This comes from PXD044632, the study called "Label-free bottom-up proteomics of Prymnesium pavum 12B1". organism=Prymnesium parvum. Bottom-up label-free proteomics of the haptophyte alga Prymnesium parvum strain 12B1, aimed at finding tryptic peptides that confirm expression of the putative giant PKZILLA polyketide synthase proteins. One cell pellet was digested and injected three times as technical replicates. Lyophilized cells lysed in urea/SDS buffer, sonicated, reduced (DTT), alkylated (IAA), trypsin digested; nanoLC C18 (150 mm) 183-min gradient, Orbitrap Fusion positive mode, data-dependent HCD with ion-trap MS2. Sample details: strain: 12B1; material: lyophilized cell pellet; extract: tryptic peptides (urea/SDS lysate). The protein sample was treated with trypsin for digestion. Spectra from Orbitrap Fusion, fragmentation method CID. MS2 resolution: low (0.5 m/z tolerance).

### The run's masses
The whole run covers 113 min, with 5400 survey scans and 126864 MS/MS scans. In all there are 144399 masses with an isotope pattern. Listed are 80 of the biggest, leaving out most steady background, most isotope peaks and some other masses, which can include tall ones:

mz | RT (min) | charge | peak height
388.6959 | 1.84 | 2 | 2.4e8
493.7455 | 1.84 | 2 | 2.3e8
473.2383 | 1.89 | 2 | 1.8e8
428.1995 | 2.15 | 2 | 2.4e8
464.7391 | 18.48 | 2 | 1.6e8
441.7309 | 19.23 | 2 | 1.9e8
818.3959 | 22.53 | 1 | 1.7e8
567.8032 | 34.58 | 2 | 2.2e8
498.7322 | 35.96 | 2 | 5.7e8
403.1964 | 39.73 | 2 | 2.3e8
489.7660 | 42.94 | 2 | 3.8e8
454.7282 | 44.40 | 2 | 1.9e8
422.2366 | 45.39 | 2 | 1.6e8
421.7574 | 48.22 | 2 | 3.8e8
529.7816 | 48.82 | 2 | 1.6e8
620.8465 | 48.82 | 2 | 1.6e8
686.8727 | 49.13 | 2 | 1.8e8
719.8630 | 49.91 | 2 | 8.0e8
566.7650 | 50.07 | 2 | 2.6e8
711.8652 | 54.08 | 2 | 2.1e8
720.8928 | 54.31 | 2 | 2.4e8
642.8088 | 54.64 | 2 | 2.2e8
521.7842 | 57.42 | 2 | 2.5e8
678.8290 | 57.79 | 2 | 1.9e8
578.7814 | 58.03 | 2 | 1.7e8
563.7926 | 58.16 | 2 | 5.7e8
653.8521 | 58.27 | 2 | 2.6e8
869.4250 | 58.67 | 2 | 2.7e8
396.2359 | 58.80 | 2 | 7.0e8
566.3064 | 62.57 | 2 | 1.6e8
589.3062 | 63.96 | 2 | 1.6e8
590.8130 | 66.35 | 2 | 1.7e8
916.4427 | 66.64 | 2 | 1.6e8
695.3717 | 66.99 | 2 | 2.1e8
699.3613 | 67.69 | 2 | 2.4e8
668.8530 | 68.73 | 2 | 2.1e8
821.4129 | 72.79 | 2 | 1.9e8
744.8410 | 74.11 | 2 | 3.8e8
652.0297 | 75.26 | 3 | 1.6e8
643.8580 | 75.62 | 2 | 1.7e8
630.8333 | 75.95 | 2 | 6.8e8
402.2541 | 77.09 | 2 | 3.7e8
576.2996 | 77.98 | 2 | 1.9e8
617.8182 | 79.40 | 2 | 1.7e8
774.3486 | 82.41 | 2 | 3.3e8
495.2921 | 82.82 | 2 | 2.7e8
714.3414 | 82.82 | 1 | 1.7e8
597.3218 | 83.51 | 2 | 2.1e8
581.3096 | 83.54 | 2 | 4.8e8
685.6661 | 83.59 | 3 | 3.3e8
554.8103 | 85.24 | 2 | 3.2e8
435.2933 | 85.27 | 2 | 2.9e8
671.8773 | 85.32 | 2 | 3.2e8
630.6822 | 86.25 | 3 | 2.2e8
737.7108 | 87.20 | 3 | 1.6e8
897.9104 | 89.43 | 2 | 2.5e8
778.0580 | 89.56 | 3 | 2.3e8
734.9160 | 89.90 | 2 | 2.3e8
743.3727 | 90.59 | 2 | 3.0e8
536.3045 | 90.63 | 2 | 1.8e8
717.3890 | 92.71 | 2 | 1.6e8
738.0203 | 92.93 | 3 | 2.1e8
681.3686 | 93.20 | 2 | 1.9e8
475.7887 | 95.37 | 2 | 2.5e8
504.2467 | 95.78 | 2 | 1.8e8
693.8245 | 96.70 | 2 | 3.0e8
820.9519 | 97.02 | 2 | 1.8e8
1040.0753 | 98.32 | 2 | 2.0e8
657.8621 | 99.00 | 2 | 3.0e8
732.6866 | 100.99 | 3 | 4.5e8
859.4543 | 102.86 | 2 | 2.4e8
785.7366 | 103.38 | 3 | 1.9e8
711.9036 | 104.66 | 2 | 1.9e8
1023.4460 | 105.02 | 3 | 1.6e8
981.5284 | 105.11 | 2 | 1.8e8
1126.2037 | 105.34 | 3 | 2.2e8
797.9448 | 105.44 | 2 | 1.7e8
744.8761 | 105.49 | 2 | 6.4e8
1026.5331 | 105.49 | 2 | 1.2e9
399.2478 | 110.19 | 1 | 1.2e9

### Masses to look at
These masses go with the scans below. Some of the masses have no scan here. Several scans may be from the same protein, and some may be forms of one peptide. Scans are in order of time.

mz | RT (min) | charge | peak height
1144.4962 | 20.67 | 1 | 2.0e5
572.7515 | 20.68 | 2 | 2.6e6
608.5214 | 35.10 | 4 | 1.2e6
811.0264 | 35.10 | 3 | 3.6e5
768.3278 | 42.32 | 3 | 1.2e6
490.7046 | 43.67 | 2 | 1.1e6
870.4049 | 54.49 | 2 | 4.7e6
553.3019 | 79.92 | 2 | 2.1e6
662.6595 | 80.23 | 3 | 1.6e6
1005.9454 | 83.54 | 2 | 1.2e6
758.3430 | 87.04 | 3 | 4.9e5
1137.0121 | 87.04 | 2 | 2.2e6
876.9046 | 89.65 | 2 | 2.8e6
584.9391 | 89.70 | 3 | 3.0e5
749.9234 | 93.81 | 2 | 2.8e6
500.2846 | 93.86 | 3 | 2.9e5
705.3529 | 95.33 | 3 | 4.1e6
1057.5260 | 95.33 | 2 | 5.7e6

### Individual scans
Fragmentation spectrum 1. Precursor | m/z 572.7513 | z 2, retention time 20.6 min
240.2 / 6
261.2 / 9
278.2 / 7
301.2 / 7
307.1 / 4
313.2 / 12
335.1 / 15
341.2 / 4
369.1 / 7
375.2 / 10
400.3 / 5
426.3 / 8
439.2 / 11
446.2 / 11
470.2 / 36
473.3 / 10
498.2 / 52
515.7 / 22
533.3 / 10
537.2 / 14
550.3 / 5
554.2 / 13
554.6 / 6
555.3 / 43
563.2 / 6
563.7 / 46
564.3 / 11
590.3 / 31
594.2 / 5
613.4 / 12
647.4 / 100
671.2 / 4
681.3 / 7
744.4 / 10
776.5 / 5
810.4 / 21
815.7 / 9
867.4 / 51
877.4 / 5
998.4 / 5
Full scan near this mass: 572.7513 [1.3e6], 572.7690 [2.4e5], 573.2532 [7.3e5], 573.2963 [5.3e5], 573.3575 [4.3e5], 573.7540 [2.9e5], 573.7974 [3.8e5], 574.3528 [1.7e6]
Rank 1: GGYGYGGSANNK
ID confidence: 99%
From: Fibronectin type-III domain-containing protein (AB1Y20_011442, A0AB34ILV7)
Fragment annotation:
m/z 261.2: y2+
m/z 278.2: b3+
m/z 307.1: a4+
m/z 335.1: b4+
m/z 375.2: y3+
m/z 446.2: y4+
m/z 470.2: a5+
m/z 498.2: b5+
m/z 515.7: y10++
m/z 533.3: y5+
m/z 537.2: b6-H2O+
m/z 555.3: b6+
m/z 563.7: prec-H2O++
m/z 590.3: y6+
m/z 594.2: b7-H2O+
m/z 647.4: y7+
m/z 671.2: a8+
m/z 681.3: b8-H2O+
m/z 810.4: y8+
m/z 867.4: y9+
m/z 998.4: b11+

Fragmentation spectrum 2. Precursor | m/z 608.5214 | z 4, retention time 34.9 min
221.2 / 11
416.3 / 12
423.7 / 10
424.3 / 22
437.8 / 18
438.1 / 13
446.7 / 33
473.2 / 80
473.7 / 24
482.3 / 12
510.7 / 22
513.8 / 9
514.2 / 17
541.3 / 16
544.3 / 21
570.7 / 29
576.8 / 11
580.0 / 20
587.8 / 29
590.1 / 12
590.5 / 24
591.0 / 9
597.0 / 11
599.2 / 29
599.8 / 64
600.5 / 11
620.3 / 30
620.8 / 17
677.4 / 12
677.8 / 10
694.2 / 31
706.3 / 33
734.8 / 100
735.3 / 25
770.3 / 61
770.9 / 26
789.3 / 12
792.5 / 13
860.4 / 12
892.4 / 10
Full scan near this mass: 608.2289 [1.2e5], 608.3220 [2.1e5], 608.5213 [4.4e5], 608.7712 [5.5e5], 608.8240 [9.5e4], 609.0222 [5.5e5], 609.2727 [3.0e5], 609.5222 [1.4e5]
Rank 1: KGYC[Carbamidomethyl]ANPTAGGDVPNHPADC[Carbamidomethyl]TTK
ID confidence: 90%
From: Fibronectin type-III domain-containing protein (AB1Y20_011442, A0AB34ILV7)
Fragment annotation:
m/z 446.7: b8++
m/z 482.3: b9++
m/z 510.7: b10++
m/z 570.7: y10++
m/z 587.8: b12-H2O++
m/z 597.0: b12++
m/z 620.3: y11++
m/z 677.8: y12++
m/z 694.2: b6+
m/z 706.3: y13++
m/z 734.8: y14++
m/z 770.3: y15++
m/z 792.5: y7+
m/z 892.4: b8+

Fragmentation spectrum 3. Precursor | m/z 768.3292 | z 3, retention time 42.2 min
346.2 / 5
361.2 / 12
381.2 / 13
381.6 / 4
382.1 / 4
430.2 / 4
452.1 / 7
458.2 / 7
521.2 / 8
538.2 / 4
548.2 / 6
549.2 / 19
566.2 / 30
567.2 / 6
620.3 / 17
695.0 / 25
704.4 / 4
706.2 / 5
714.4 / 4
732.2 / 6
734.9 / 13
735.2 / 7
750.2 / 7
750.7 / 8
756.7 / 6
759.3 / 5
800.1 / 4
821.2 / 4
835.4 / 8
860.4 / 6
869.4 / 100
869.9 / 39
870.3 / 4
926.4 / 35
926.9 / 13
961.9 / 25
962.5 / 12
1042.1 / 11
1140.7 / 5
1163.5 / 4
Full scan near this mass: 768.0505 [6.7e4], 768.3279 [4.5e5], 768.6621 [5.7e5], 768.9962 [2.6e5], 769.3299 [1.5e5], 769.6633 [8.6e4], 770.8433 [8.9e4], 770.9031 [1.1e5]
Relative to scan 2, the neutral mass is about 128.09 Da lighter. The peaks in common include scan 2's y11++, y13++ and y14++. Shifted by that mass: that scan's b6+ to 566.2 (b5+ here).
Rank 1: GYC[Carbamidomethyl]ANPTAGGDVPNHPADC[Carbamidomethyl]TTK
ID confidence: 99%
From: Fibronectin type-III domain-containing protein (AB1Y20_011442, A0AB34ILV7)
Fragment annotation:
m/z 381.2: b3+
m/z 452.1: b4+
m/z 538.2: a5+
m/z 548.2: b5-H2O+
m/z 549.2: b5-NH3+
m/z 566.2: b5+
m/z 567.2: b5+ iso1
m/z 620.3: y11++
m/z 695.0: y20+++
m/z 706.2: y13++
m/z 734.9: y14++
m/z 821.2: y16++
m/z 835.4: b8+
m/z 860.4: y17-H2O++
m/z 869.4: y17++
m/z 926.4: y18++
m/z 961.9: y19++
m/z 1042.1: y20++
m/z 1140.7: y10+
m/z 1163.5: b12+

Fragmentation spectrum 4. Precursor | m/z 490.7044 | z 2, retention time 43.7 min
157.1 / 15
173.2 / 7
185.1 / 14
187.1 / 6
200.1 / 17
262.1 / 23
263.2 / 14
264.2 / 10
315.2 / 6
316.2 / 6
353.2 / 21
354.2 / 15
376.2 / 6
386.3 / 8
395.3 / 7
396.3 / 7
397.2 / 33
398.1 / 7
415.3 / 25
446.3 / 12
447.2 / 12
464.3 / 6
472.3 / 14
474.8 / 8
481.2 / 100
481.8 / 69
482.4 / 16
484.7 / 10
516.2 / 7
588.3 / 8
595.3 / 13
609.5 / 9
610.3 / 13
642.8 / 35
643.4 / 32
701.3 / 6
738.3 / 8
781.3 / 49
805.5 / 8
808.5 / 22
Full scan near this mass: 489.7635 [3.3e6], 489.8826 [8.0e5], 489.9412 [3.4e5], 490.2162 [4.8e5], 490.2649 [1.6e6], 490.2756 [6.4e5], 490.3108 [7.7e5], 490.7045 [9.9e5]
Rank 1: AQWMEC[Carbamidomethyl]R
ID confidence: 85%
From: Calmodulin (AB1Y20_022751, A0AB34JJV4)
Fragment annotation:
m/z 157.1: y1-H2O+
m/z 200.1: b2+
m/z 386.3: b3+
m/z 446.3: y3-H2O+ or y6-H2O++
m/z 464.3: y3+
m/z 481.2: prec-H2O++
m/z 595.3: y4+
m/z 781.3: y5+

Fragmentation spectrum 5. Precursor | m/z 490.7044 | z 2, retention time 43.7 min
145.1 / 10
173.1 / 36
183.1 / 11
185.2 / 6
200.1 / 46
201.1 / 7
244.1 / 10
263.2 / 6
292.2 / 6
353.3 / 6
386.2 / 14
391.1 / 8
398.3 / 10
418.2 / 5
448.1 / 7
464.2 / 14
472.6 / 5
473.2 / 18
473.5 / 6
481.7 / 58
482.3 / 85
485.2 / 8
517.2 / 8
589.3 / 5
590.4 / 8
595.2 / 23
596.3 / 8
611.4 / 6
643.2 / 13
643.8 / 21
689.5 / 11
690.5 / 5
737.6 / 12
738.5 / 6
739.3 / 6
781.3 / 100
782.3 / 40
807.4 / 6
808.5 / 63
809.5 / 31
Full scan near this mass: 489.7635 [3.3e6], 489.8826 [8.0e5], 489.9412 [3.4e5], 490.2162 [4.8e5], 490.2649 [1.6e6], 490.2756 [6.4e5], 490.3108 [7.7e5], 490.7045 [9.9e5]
The same precursor as scan 4 and at about the same time. Shared peaks include that scan's b2+, b3+, y3+, y4+ and y5+.
Rank 1: AQWMEC[Carbamidomethyl]R
ID confidence: 90%
From: Calmodulin (AB1Y20_022751, A0AB34JJV4)
Fragment annotation:
m/z 183.1: b2-NH3+
m/z 200.1: b2+
m/z 386.2: b3+
m/z 391.1: y5++
m/z 464.2: y3+
m/z 481.7: prec-H2O++
m/z 517.2: b4+
m/z 595.2: y4+
m/z 596.3: y4+ iso1
m/z 781.3: y5+
m/z 782.3: y5+ iso1

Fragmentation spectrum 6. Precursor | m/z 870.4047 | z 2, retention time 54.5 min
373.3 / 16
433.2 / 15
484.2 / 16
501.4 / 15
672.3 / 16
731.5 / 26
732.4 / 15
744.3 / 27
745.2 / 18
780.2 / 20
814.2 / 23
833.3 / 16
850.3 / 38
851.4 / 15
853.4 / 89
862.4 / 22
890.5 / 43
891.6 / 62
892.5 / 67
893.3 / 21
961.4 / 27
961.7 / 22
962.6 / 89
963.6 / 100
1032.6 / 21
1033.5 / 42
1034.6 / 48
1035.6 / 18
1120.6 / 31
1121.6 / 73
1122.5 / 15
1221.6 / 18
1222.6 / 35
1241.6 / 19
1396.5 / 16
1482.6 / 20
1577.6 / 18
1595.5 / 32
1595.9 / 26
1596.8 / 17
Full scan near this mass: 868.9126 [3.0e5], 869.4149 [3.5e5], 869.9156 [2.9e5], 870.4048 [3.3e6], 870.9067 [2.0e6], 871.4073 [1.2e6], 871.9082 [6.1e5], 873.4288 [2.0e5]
Rank 1: TEDSSTSAAC[Carbamidomethyl]TQQLLK
ID confidence: 90%
From: Fibronectin type-III domain-containing protein (AB1Y20_011442, A0AB34ILV7)
Fragment annotation:
m/z 373.3: y3+
m/z 433.2: b4+
m/z 501.4: y4+
m/z 850.3: b9+
m/z 851.4: b9+ iso1
m/z 890.5: y7+
m/z 1032.6: y9+
m/z 1221.6: b12-H2O+

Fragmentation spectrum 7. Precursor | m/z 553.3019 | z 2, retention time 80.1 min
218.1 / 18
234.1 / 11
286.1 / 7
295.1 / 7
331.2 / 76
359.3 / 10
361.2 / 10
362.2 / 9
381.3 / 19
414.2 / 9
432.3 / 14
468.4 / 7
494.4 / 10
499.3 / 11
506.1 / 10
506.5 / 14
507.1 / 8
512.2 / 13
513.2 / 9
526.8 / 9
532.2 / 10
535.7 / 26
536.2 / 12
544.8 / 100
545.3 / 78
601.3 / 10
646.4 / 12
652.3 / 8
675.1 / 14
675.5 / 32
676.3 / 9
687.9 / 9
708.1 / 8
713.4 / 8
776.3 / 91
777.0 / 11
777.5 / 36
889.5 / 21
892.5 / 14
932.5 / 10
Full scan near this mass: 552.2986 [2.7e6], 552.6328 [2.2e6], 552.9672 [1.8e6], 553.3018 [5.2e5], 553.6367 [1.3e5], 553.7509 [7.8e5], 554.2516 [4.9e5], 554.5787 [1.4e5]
Rank 1: no reliable match

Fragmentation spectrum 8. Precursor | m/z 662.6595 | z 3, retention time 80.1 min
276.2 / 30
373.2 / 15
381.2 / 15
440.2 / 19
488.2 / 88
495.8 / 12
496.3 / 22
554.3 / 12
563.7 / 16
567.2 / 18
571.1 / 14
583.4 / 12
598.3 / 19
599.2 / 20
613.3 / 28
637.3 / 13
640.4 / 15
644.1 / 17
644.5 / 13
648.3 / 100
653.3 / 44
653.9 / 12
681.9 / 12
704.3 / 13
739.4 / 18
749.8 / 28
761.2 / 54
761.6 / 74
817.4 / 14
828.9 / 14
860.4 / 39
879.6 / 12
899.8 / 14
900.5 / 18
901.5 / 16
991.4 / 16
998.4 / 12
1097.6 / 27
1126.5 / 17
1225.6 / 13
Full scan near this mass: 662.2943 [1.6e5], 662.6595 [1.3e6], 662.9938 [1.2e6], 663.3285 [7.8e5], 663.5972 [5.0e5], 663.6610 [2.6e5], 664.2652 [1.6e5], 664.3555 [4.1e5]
Rank 1: VKPDGAVADSWVLC[Carbamidomethyl]PDTR
ID confidence: 90%
From: Calmodulin (AB1Y20_022751, A0AB34JJV4)
Fragment annotation:
m/z 276.2: y2+
m/z 373.2: y3-H2O+
m/z 381.2: y6++
m/z 440.2: b4+
m/z 488.2: y4+
m/z 563.7: b11++
m/z 567.2: y9++
m/z 613.3: b12++
m/z 648.3: y5+
m/z 749.8: b14++
m/z 761.6: y6+
m/z 860.4: y7+
m/z 1126.5: b11+
m/z 1225.6: b12+

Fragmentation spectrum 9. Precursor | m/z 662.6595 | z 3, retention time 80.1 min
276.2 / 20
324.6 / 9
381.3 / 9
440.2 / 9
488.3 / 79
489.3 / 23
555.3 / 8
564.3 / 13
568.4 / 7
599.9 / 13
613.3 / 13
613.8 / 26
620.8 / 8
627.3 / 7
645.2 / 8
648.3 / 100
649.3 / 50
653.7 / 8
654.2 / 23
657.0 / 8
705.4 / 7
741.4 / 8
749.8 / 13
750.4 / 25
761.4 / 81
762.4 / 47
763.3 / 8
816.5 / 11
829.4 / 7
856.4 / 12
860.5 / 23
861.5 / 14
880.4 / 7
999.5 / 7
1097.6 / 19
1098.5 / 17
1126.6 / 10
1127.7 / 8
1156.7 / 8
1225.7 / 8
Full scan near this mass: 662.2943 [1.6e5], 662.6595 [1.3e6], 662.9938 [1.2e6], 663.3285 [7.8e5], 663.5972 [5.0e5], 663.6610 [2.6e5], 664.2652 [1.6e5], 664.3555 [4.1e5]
Same precursor as scan 8 and at about the same time. The peaks in common include that scan's b12++, b14++, y2+, y4+, y5+, y6+, y6++ and y7+.
Rank 1: VKPDGAVADSWVLC[Carbamidomethyl]PDTR
ID confidence: 90%
From: Calmodulin (AB1Y20_022751, A0AB34JJV4)
Fragment annotation:
m/z 276.2: y2+
m/z 324.6: y5++
m/z 381.3: y6++
m/z 440.2: b4+
m/z 488.3: y4+
m/z 489.3: y4+ iso1
m/z 564.3: b11++
m/z 568.4: b6+
m/z 613.8: b12++
m/z 648.3: y5+
m/z 649.3: y5+ iso1
m/z 657.0: prec-H2O+++
m/z 749.8: b14++
m/z 761.4: y6+
m/z 762.4: y6+ iso1
m/z 856.4: b16++
m/z 860.5: y7+
m/z 861.5: y7+ iso1
m/z 880.4: y16++
m/z 1126.6: b11+
m/z 1127.7: b11+ iso1
m/z 1225.7: b12+

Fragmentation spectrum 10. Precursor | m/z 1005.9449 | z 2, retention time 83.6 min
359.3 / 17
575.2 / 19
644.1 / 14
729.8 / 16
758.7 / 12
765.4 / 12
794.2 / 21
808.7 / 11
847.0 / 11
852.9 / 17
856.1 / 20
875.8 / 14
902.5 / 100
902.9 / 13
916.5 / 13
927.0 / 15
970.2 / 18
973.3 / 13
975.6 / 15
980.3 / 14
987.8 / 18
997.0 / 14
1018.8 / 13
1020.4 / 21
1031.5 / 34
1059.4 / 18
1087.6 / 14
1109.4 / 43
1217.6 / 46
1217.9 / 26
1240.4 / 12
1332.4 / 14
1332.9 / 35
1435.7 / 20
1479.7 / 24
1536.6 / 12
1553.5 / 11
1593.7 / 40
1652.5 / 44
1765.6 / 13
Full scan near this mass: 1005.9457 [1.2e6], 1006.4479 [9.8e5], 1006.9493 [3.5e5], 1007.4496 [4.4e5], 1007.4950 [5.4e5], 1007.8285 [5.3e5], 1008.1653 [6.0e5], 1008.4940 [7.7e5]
Rank 1: SSNEGGFDGEEPSEMVIVK
ID confidence: 99%
From: Fibronectin type-III domain-containing protein (AB1Y20_011442, A0AB34ILV7)
Fragment annotation:
m/z 359.3: y3+
m/z 794.2: b8+
m/z 852.9: y16-H2O++
m/z 902.5: y8+
m/z 980.3: b10+
m/z 997.0: prec-H2O++
m/z 1031.5: y9+
m/z 1109.4: b11+
m/z 1217.6: y11+
m/z 1479.7: y13+
m/z 1536.6: y14+
m/z 1553.5: b15+
m/z 1593.7: y15+
m/z 1652.5: b16+
m/z 1765.6: b17+

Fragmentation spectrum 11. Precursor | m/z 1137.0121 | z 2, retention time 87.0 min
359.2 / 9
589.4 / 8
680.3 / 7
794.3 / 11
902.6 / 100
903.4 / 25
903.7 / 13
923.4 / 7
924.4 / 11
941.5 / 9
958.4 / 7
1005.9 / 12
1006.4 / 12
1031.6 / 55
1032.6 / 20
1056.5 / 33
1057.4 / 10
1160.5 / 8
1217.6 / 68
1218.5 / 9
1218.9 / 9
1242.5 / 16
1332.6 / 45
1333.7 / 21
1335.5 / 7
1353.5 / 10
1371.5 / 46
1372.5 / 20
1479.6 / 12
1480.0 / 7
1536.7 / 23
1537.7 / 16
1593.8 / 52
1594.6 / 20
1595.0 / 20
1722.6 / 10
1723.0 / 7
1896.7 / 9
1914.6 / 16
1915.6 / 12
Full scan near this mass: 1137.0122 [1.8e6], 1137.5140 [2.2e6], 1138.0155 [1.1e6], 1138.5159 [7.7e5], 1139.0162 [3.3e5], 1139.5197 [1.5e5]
Compared with scan 10, this peptide measures about 262.13 Da heavier. Shared peaks include scan 10's y3+, y8+, y9+, y11+, y13+, y14+ and y15+. Shifted by that mass: that scan's b8+ to 1056.5 (b10+ here), b10+ to 1242.5 (b12+ here), b11+ to 1371.5 (b13+ here).
Rank 1: VYSSNEGGFDGEEPSEMVIVK
ID confidence: 99%
From: Fibronectin type-III domain-containing protein (AB1Y20_011442, A0AB34ILV7)
Fragment annotation:
m/z 359.2: y3+
m/z 589.4: y5+
m/z 680.3: b6+
m/z 794.3: b8+
m/z 902.6: y8+
m/z 923.4: b9-H2O+
m/z 924.4: b9-NH3+
m/z 941.5: b9+
m/z 1006.4: y19++
m/z 1031.6: y9+
m/z 1032.6: y9+ iso1
m/z 1056.5: b10+
m/z 1057.4: b10+ iso1
m/z 1160.5: y10+
m/z 1217.6: y11+
m/z 1218.5: y11+ iso1
m/z 1242.5: b12+
m/z 1332.6: y12+
m/z 1333.7: y12+ iso1
m/z 1353.5: b13-H2O+
m/z 1371.5: b13+
m/z 1372.5: b13+ iso1
m/z 1479.6: y13+
m/z 1536.7: y14+
m/z 1537.7: y14+ iso1
m/z 1593.8: y15+
m/z 1722.6: y16+
m/z 1896.7: b18-H2O+

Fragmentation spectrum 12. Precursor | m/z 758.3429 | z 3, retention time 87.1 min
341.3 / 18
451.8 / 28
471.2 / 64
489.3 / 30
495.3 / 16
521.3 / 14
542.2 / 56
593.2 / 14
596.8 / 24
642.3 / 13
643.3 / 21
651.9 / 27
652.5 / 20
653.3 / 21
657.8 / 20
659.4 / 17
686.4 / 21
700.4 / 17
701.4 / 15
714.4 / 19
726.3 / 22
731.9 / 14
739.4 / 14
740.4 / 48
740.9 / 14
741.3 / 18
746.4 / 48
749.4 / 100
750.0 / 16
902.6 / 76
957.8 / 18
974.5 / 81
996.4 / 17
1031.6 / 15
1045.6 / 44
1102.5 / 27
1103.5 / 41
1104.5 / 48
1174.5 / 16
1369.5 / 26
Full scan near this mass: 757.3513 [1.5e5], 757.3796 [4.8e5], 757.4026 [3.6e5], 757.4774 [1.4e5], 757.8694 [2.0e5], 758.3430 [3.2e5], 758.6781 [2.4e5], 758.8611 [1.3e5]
Rank 1: VYSSNEGGFDGEEPSEMVIVK
ID confidence: 60%
From: Fibronectin type-III domain-containing protein (AB1Y20_011442, A0AB34ILV7), if the peptide is right
Fragment annotation:
m/z 341.3: y3-H2O+
m/z 451.8: y8++
m/z 471.2: b9++
m/z 657.8: y12-H2O++
m/z 686.4: b13++
m/z 700.4: y6-H2O+
m/z 740.4: y13++
m/z 902.6: y8+
m/z 957.8: b18++
m/z 1031.6: y9+

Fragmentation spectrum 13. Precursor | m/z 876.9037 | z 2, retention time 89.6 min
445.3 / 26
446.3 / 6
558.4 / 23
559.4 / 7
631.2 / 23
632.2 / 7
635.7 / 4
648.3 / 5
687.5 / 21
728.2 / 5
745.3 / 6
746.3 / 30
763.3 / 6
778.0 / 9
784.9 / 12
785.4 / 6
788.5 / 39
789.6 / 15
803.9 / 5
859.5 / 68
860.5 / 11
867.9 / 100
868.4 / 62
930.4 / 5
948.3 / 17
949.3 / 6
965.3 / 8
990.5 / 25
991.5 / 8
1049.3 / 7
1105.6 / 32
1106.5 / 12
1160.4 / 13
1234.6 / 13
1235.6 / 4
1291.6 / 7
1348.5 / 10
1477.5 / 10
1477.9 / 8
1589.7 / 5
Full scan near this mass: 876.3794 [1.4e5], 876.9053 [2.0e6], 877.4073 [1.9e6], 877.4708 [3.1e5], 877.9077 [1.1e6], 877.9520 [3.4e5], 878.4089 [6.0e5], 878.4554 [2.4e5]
Rank 1: QFENEDMATELGQLK
ID confidence: 99%
From: Calmodulin (AB1Y20_022751, A0AB34JJV4)
Fragment annotation:
m/z 445.3: y4+
m/z 446.3: y4+ iso1
m/z 558.4: y5+
m/z 559.4: y5+ iso1
m/z 631.2: b5-NH3+
m/z 632.2: b5-NH3+ iso1
m/z 648.3: b5+
m/z 687.5: y6+
m/z 745.3: b6-H2O+
m/z 746.3: b6-NH3+
m/z 763.3: b6+
m/z 788.5: y7+
m/z 789.6: y7+ iso1
m/z 803.9: y14-H2O++
m/z 859.5: y8+
m/z 860.5: y8+ iso1
m/z 867.9: prec-H2O++
m/z 948.3: b8-NH3+
m/z 949.3: b8-NH3+ iso1
m/z 965.3: b8+
m/z 990.5: y9+
m/z 991.5: y9+ iso1
m/z 1049.3: b9-NH3+
m/z 1105.6: y10+
m/z 1106.5: y10+ iso1
m/z 1234.6: y11+
m/z 1235.6: y11+ iso1
m/z 1291.6: b11-NH3+
m/z 1348.5: b12-NH3+ or y12+
m/z 1477.5: y13+
m/z 1589.7: b14-NH3+

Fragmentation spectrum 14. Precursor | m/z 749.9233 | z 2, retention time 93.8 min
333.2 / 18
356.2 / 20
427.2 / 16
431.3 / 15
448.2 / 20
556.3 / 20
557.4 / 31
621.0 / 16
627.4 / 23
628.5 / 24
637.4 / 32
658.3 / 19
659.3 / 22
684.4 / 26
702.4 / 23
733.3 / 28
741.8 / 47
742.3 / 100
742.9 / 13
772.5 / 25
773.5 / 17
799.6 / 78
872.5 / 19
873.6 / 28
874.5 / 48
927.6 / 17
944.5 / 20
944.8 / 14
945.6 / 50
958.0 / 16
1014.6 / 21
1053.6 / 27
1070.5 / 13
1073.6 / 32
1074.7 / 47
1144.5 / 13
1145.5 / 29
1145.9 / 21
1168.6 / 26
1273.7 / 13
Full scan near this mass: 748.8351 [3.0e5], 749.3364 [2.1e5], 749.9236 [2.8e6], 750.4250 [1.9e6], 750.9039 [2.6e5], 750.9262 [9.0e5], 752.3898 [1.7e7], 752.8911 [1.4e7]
Rank 1: LNQAEATIDLGLIK
ID confidence: 90%
From: Fibronectin type-III domain-containing protein (AB1Y20_011442, A0AB34ILV7)
Fragment annotation:
m/z 356.2: b3+
m/z 427.2: b4+
m/z 556.3: b5+
m/z 627.4: b6+
m/z 658.3: y6+
m/z 741.8: prec-NH3++
m/z 872.5: y8+

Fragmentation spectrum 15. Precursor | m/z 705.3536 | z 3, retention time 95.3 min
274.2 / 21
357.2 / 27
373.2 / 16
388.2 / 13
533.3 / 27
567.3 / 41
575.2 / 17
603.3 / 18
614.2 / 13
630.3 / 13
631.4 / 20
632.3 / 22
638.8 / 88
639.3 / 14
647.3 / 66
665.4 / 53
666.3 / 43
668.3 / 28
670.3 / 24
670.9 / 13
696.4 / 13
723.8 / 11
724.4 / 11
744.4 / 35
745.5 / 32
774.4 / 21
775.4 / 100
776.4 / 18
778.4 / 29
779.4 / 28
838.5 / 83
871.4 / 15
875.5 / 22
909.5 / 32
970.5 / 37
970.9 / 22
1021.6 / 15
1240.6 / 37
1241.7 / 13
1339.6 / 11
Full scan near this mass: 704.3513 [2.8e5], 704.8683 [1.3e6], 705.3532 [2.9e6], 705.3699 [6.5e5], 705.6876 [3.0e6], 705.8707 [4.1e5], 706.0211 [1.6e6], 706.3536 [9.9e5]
Rank 1: AGIDPITGLATDDVQNC[Carbamidomethyl]VVR
ID confidence: 99%
From: Fibronectin type-III domain-containing protein (AB1Y20_011442, A0AB34ILV7)
Fragment annotation:
m/z 274.2: y2+
m/z 357.2: b4+
m/z 373.2: y3+
m/z 388.2: y6++
m/z 533.3: y4+
m/z 567.3: b6+
m/z 603.3: y10++
m/z 638.8: y11++
m/z 647.3: y5+
m/z 668.3: b7+
m/z 670.3: b14++
m/z 723.8: y13++
m/z 774.4: y14++
m/z 775.4: y6+
m/z 776.4: y6+ iso1
m/z 838.5: b9+
m/z 871.4: b17++
m/z 909.5: b10+
m/z 970.5: b19++
m/z 1240.6: b13+
m/z 1241.7: b13+ iso1
m/z 1339.6: b14+

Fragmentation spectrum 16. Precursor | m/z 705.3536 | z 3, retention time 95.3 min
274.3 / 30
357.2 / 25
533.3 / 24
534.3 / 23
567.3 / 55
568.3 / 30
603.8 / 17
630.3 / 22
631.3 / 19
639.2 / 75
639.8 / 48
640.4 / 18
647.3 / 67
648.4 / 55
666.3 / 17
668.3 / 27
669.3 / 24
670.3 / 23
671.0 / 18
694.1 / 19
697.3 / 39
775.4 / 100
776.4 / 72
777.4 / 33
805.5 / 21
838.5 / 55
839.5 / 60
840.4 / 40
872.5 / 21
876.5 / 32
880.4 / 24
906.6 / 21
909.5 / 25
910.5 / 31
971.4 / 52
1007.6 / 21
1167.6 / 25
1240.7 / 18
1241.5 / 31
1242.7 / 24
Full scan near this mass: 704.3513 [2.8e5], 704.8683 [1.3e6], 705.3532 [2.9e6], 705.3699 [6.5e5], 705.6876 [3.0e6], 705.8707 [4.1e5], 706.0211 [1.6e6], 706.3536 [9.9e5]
Same precursor as scan 15 and at about the same time. Shared peaks include scan 15's b10+, b13+, y2+, y4+, y5+, y6+, y10++ and y11++.
Rank 1: AGIDPITGLATDDVQNC[Carbamidomethyl]VVR
ID confidence: 99%
From: Fibronectin type-III domain-containing protein (AB1Y20_011442, A0AB34ILV7)
Fragment annotation:
m/z 274.3: y2+
m/z 357.2: b4+
m/z 533.3: y4+
m/z 567.3: b6+
m/z 603.8: y10++
m/z 639.2: y11++
m/z 647.3: y5+
m/z 668.3: b7+
m/z 775.4: y6+
m/z 838.5: b9+
m/z 909.5: b10+
m/z 971.4: y8-H2O+
m/z 1240.7: b13+

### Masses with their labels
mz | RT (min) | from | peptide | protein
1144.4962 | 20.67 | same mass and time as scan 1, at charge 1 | GGYGYGGSANNK | Fibronectin type-III domain-containing protein (A0AB34ILV7)
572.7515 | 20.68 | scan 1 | GGYGYGGSANNK | Fibronectin type-III domain-containing protein (A0AB34ILV7)
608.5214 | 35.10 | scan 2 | KGYC[Carbamidomethyl]ANPTAGGDVPNHPADC[Carbamidomethyl]TTK | Fibronectin type-III domain-containing protein (A0AB34ILV7)
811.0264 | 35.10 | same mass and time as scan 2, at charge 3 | KGYC[Carbamidomethyl]ANPTAGGDVPNHPADC[Carbamidomethyl]TTK | Fibronectin type-III domain-containing protein (A0AB34ILV7)
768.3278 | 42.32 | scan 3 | GYC[Carbamidomethyl]ANPTAGGDVPNHPADC[Carbamidomethyl]TTK | Fibronectin type-III domain-containing protein (A0AB34ILV7)
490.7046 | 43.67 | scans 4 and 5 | AQWMEC[Carbamidomethyl]R | Calmodulin (A0AB34JJV4)
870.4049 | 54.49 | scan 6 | TEDSSTSAAC[Carbamidomethyl]TQQLLK | Fibronectin type-III domain-containing protein (A0AB34ILV7)
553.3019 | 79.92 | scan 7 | unlabelled | -
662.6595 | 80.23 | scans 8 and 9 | VKPDGAVADSWVLC[Carbamidomethyl]PDTR | Calmodulin (A0AB34JJV4)
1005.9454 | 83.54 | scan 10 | SSNEGGFDGEEPSEMVIVK | Fibronectin type-III domain-containing protein (A0AB34ILV7)
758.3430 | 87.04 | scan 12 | VYSSNEGGFDGEEPSEMVIVK (uncertain) | Fibronectin type-III domain-containing protein (A0AB34ILV7), if the peptide is right
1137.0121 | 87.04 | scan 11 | VYSSNEGGFDGEEPSEMVIVK | Fibronectin type-III domain-containing protein (A0AB34ILV7)
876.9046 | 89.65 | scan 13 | QFENEDMATELGQLK | Calmodulin (A0AB34JJV4)
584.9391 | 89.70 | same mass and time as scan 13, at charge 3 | QFENEDMATELGQLK | Calmodulin (A0AB34JJV4)
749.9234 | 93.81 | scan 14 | LNQAEATIDLGLIK | Fibronectin type-III domain-containing protein (A0AB34ILV7)
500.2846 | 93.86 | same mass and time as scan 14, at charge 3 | LNQAEATIDLGLIK | Fibronectin type-III domain-containing protein (A0AB34ILV7)
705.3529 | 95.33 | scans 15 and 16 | AGIDPITGLATDDVQNC[Carbamidomethyl]VVR | Fibronectin type-III domain-containing protein (A0AB34ILV7)
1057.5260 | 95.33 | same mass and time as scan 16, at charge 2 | AGIDPITGLATDDVQNC[Carbamidomethyl]VVR | Fibronectin type-III domain-containing protein (A0AB34ILV7)

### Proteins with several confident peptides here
- Scans 1, 2, 3, 6, 10, 11, 14, 15 and 16: 8 peptides of Fibronectin type-III domain-containing protein (AB1Y20_011442, A0AB34ILV7). These scans cover residues 51-62, 269-291, 338-357, 605-618 and 750-786 of its 834 residues. Scan 12 may belong here too.
- Scans 4, 5, 8, 9 and 13: 3 peptides of Calmodulin (AB1Y20_022751, A0AB34JJV4). These scans cover residues 1616-1622, 1713-1727 and 1751-1768 of its 1780 residues.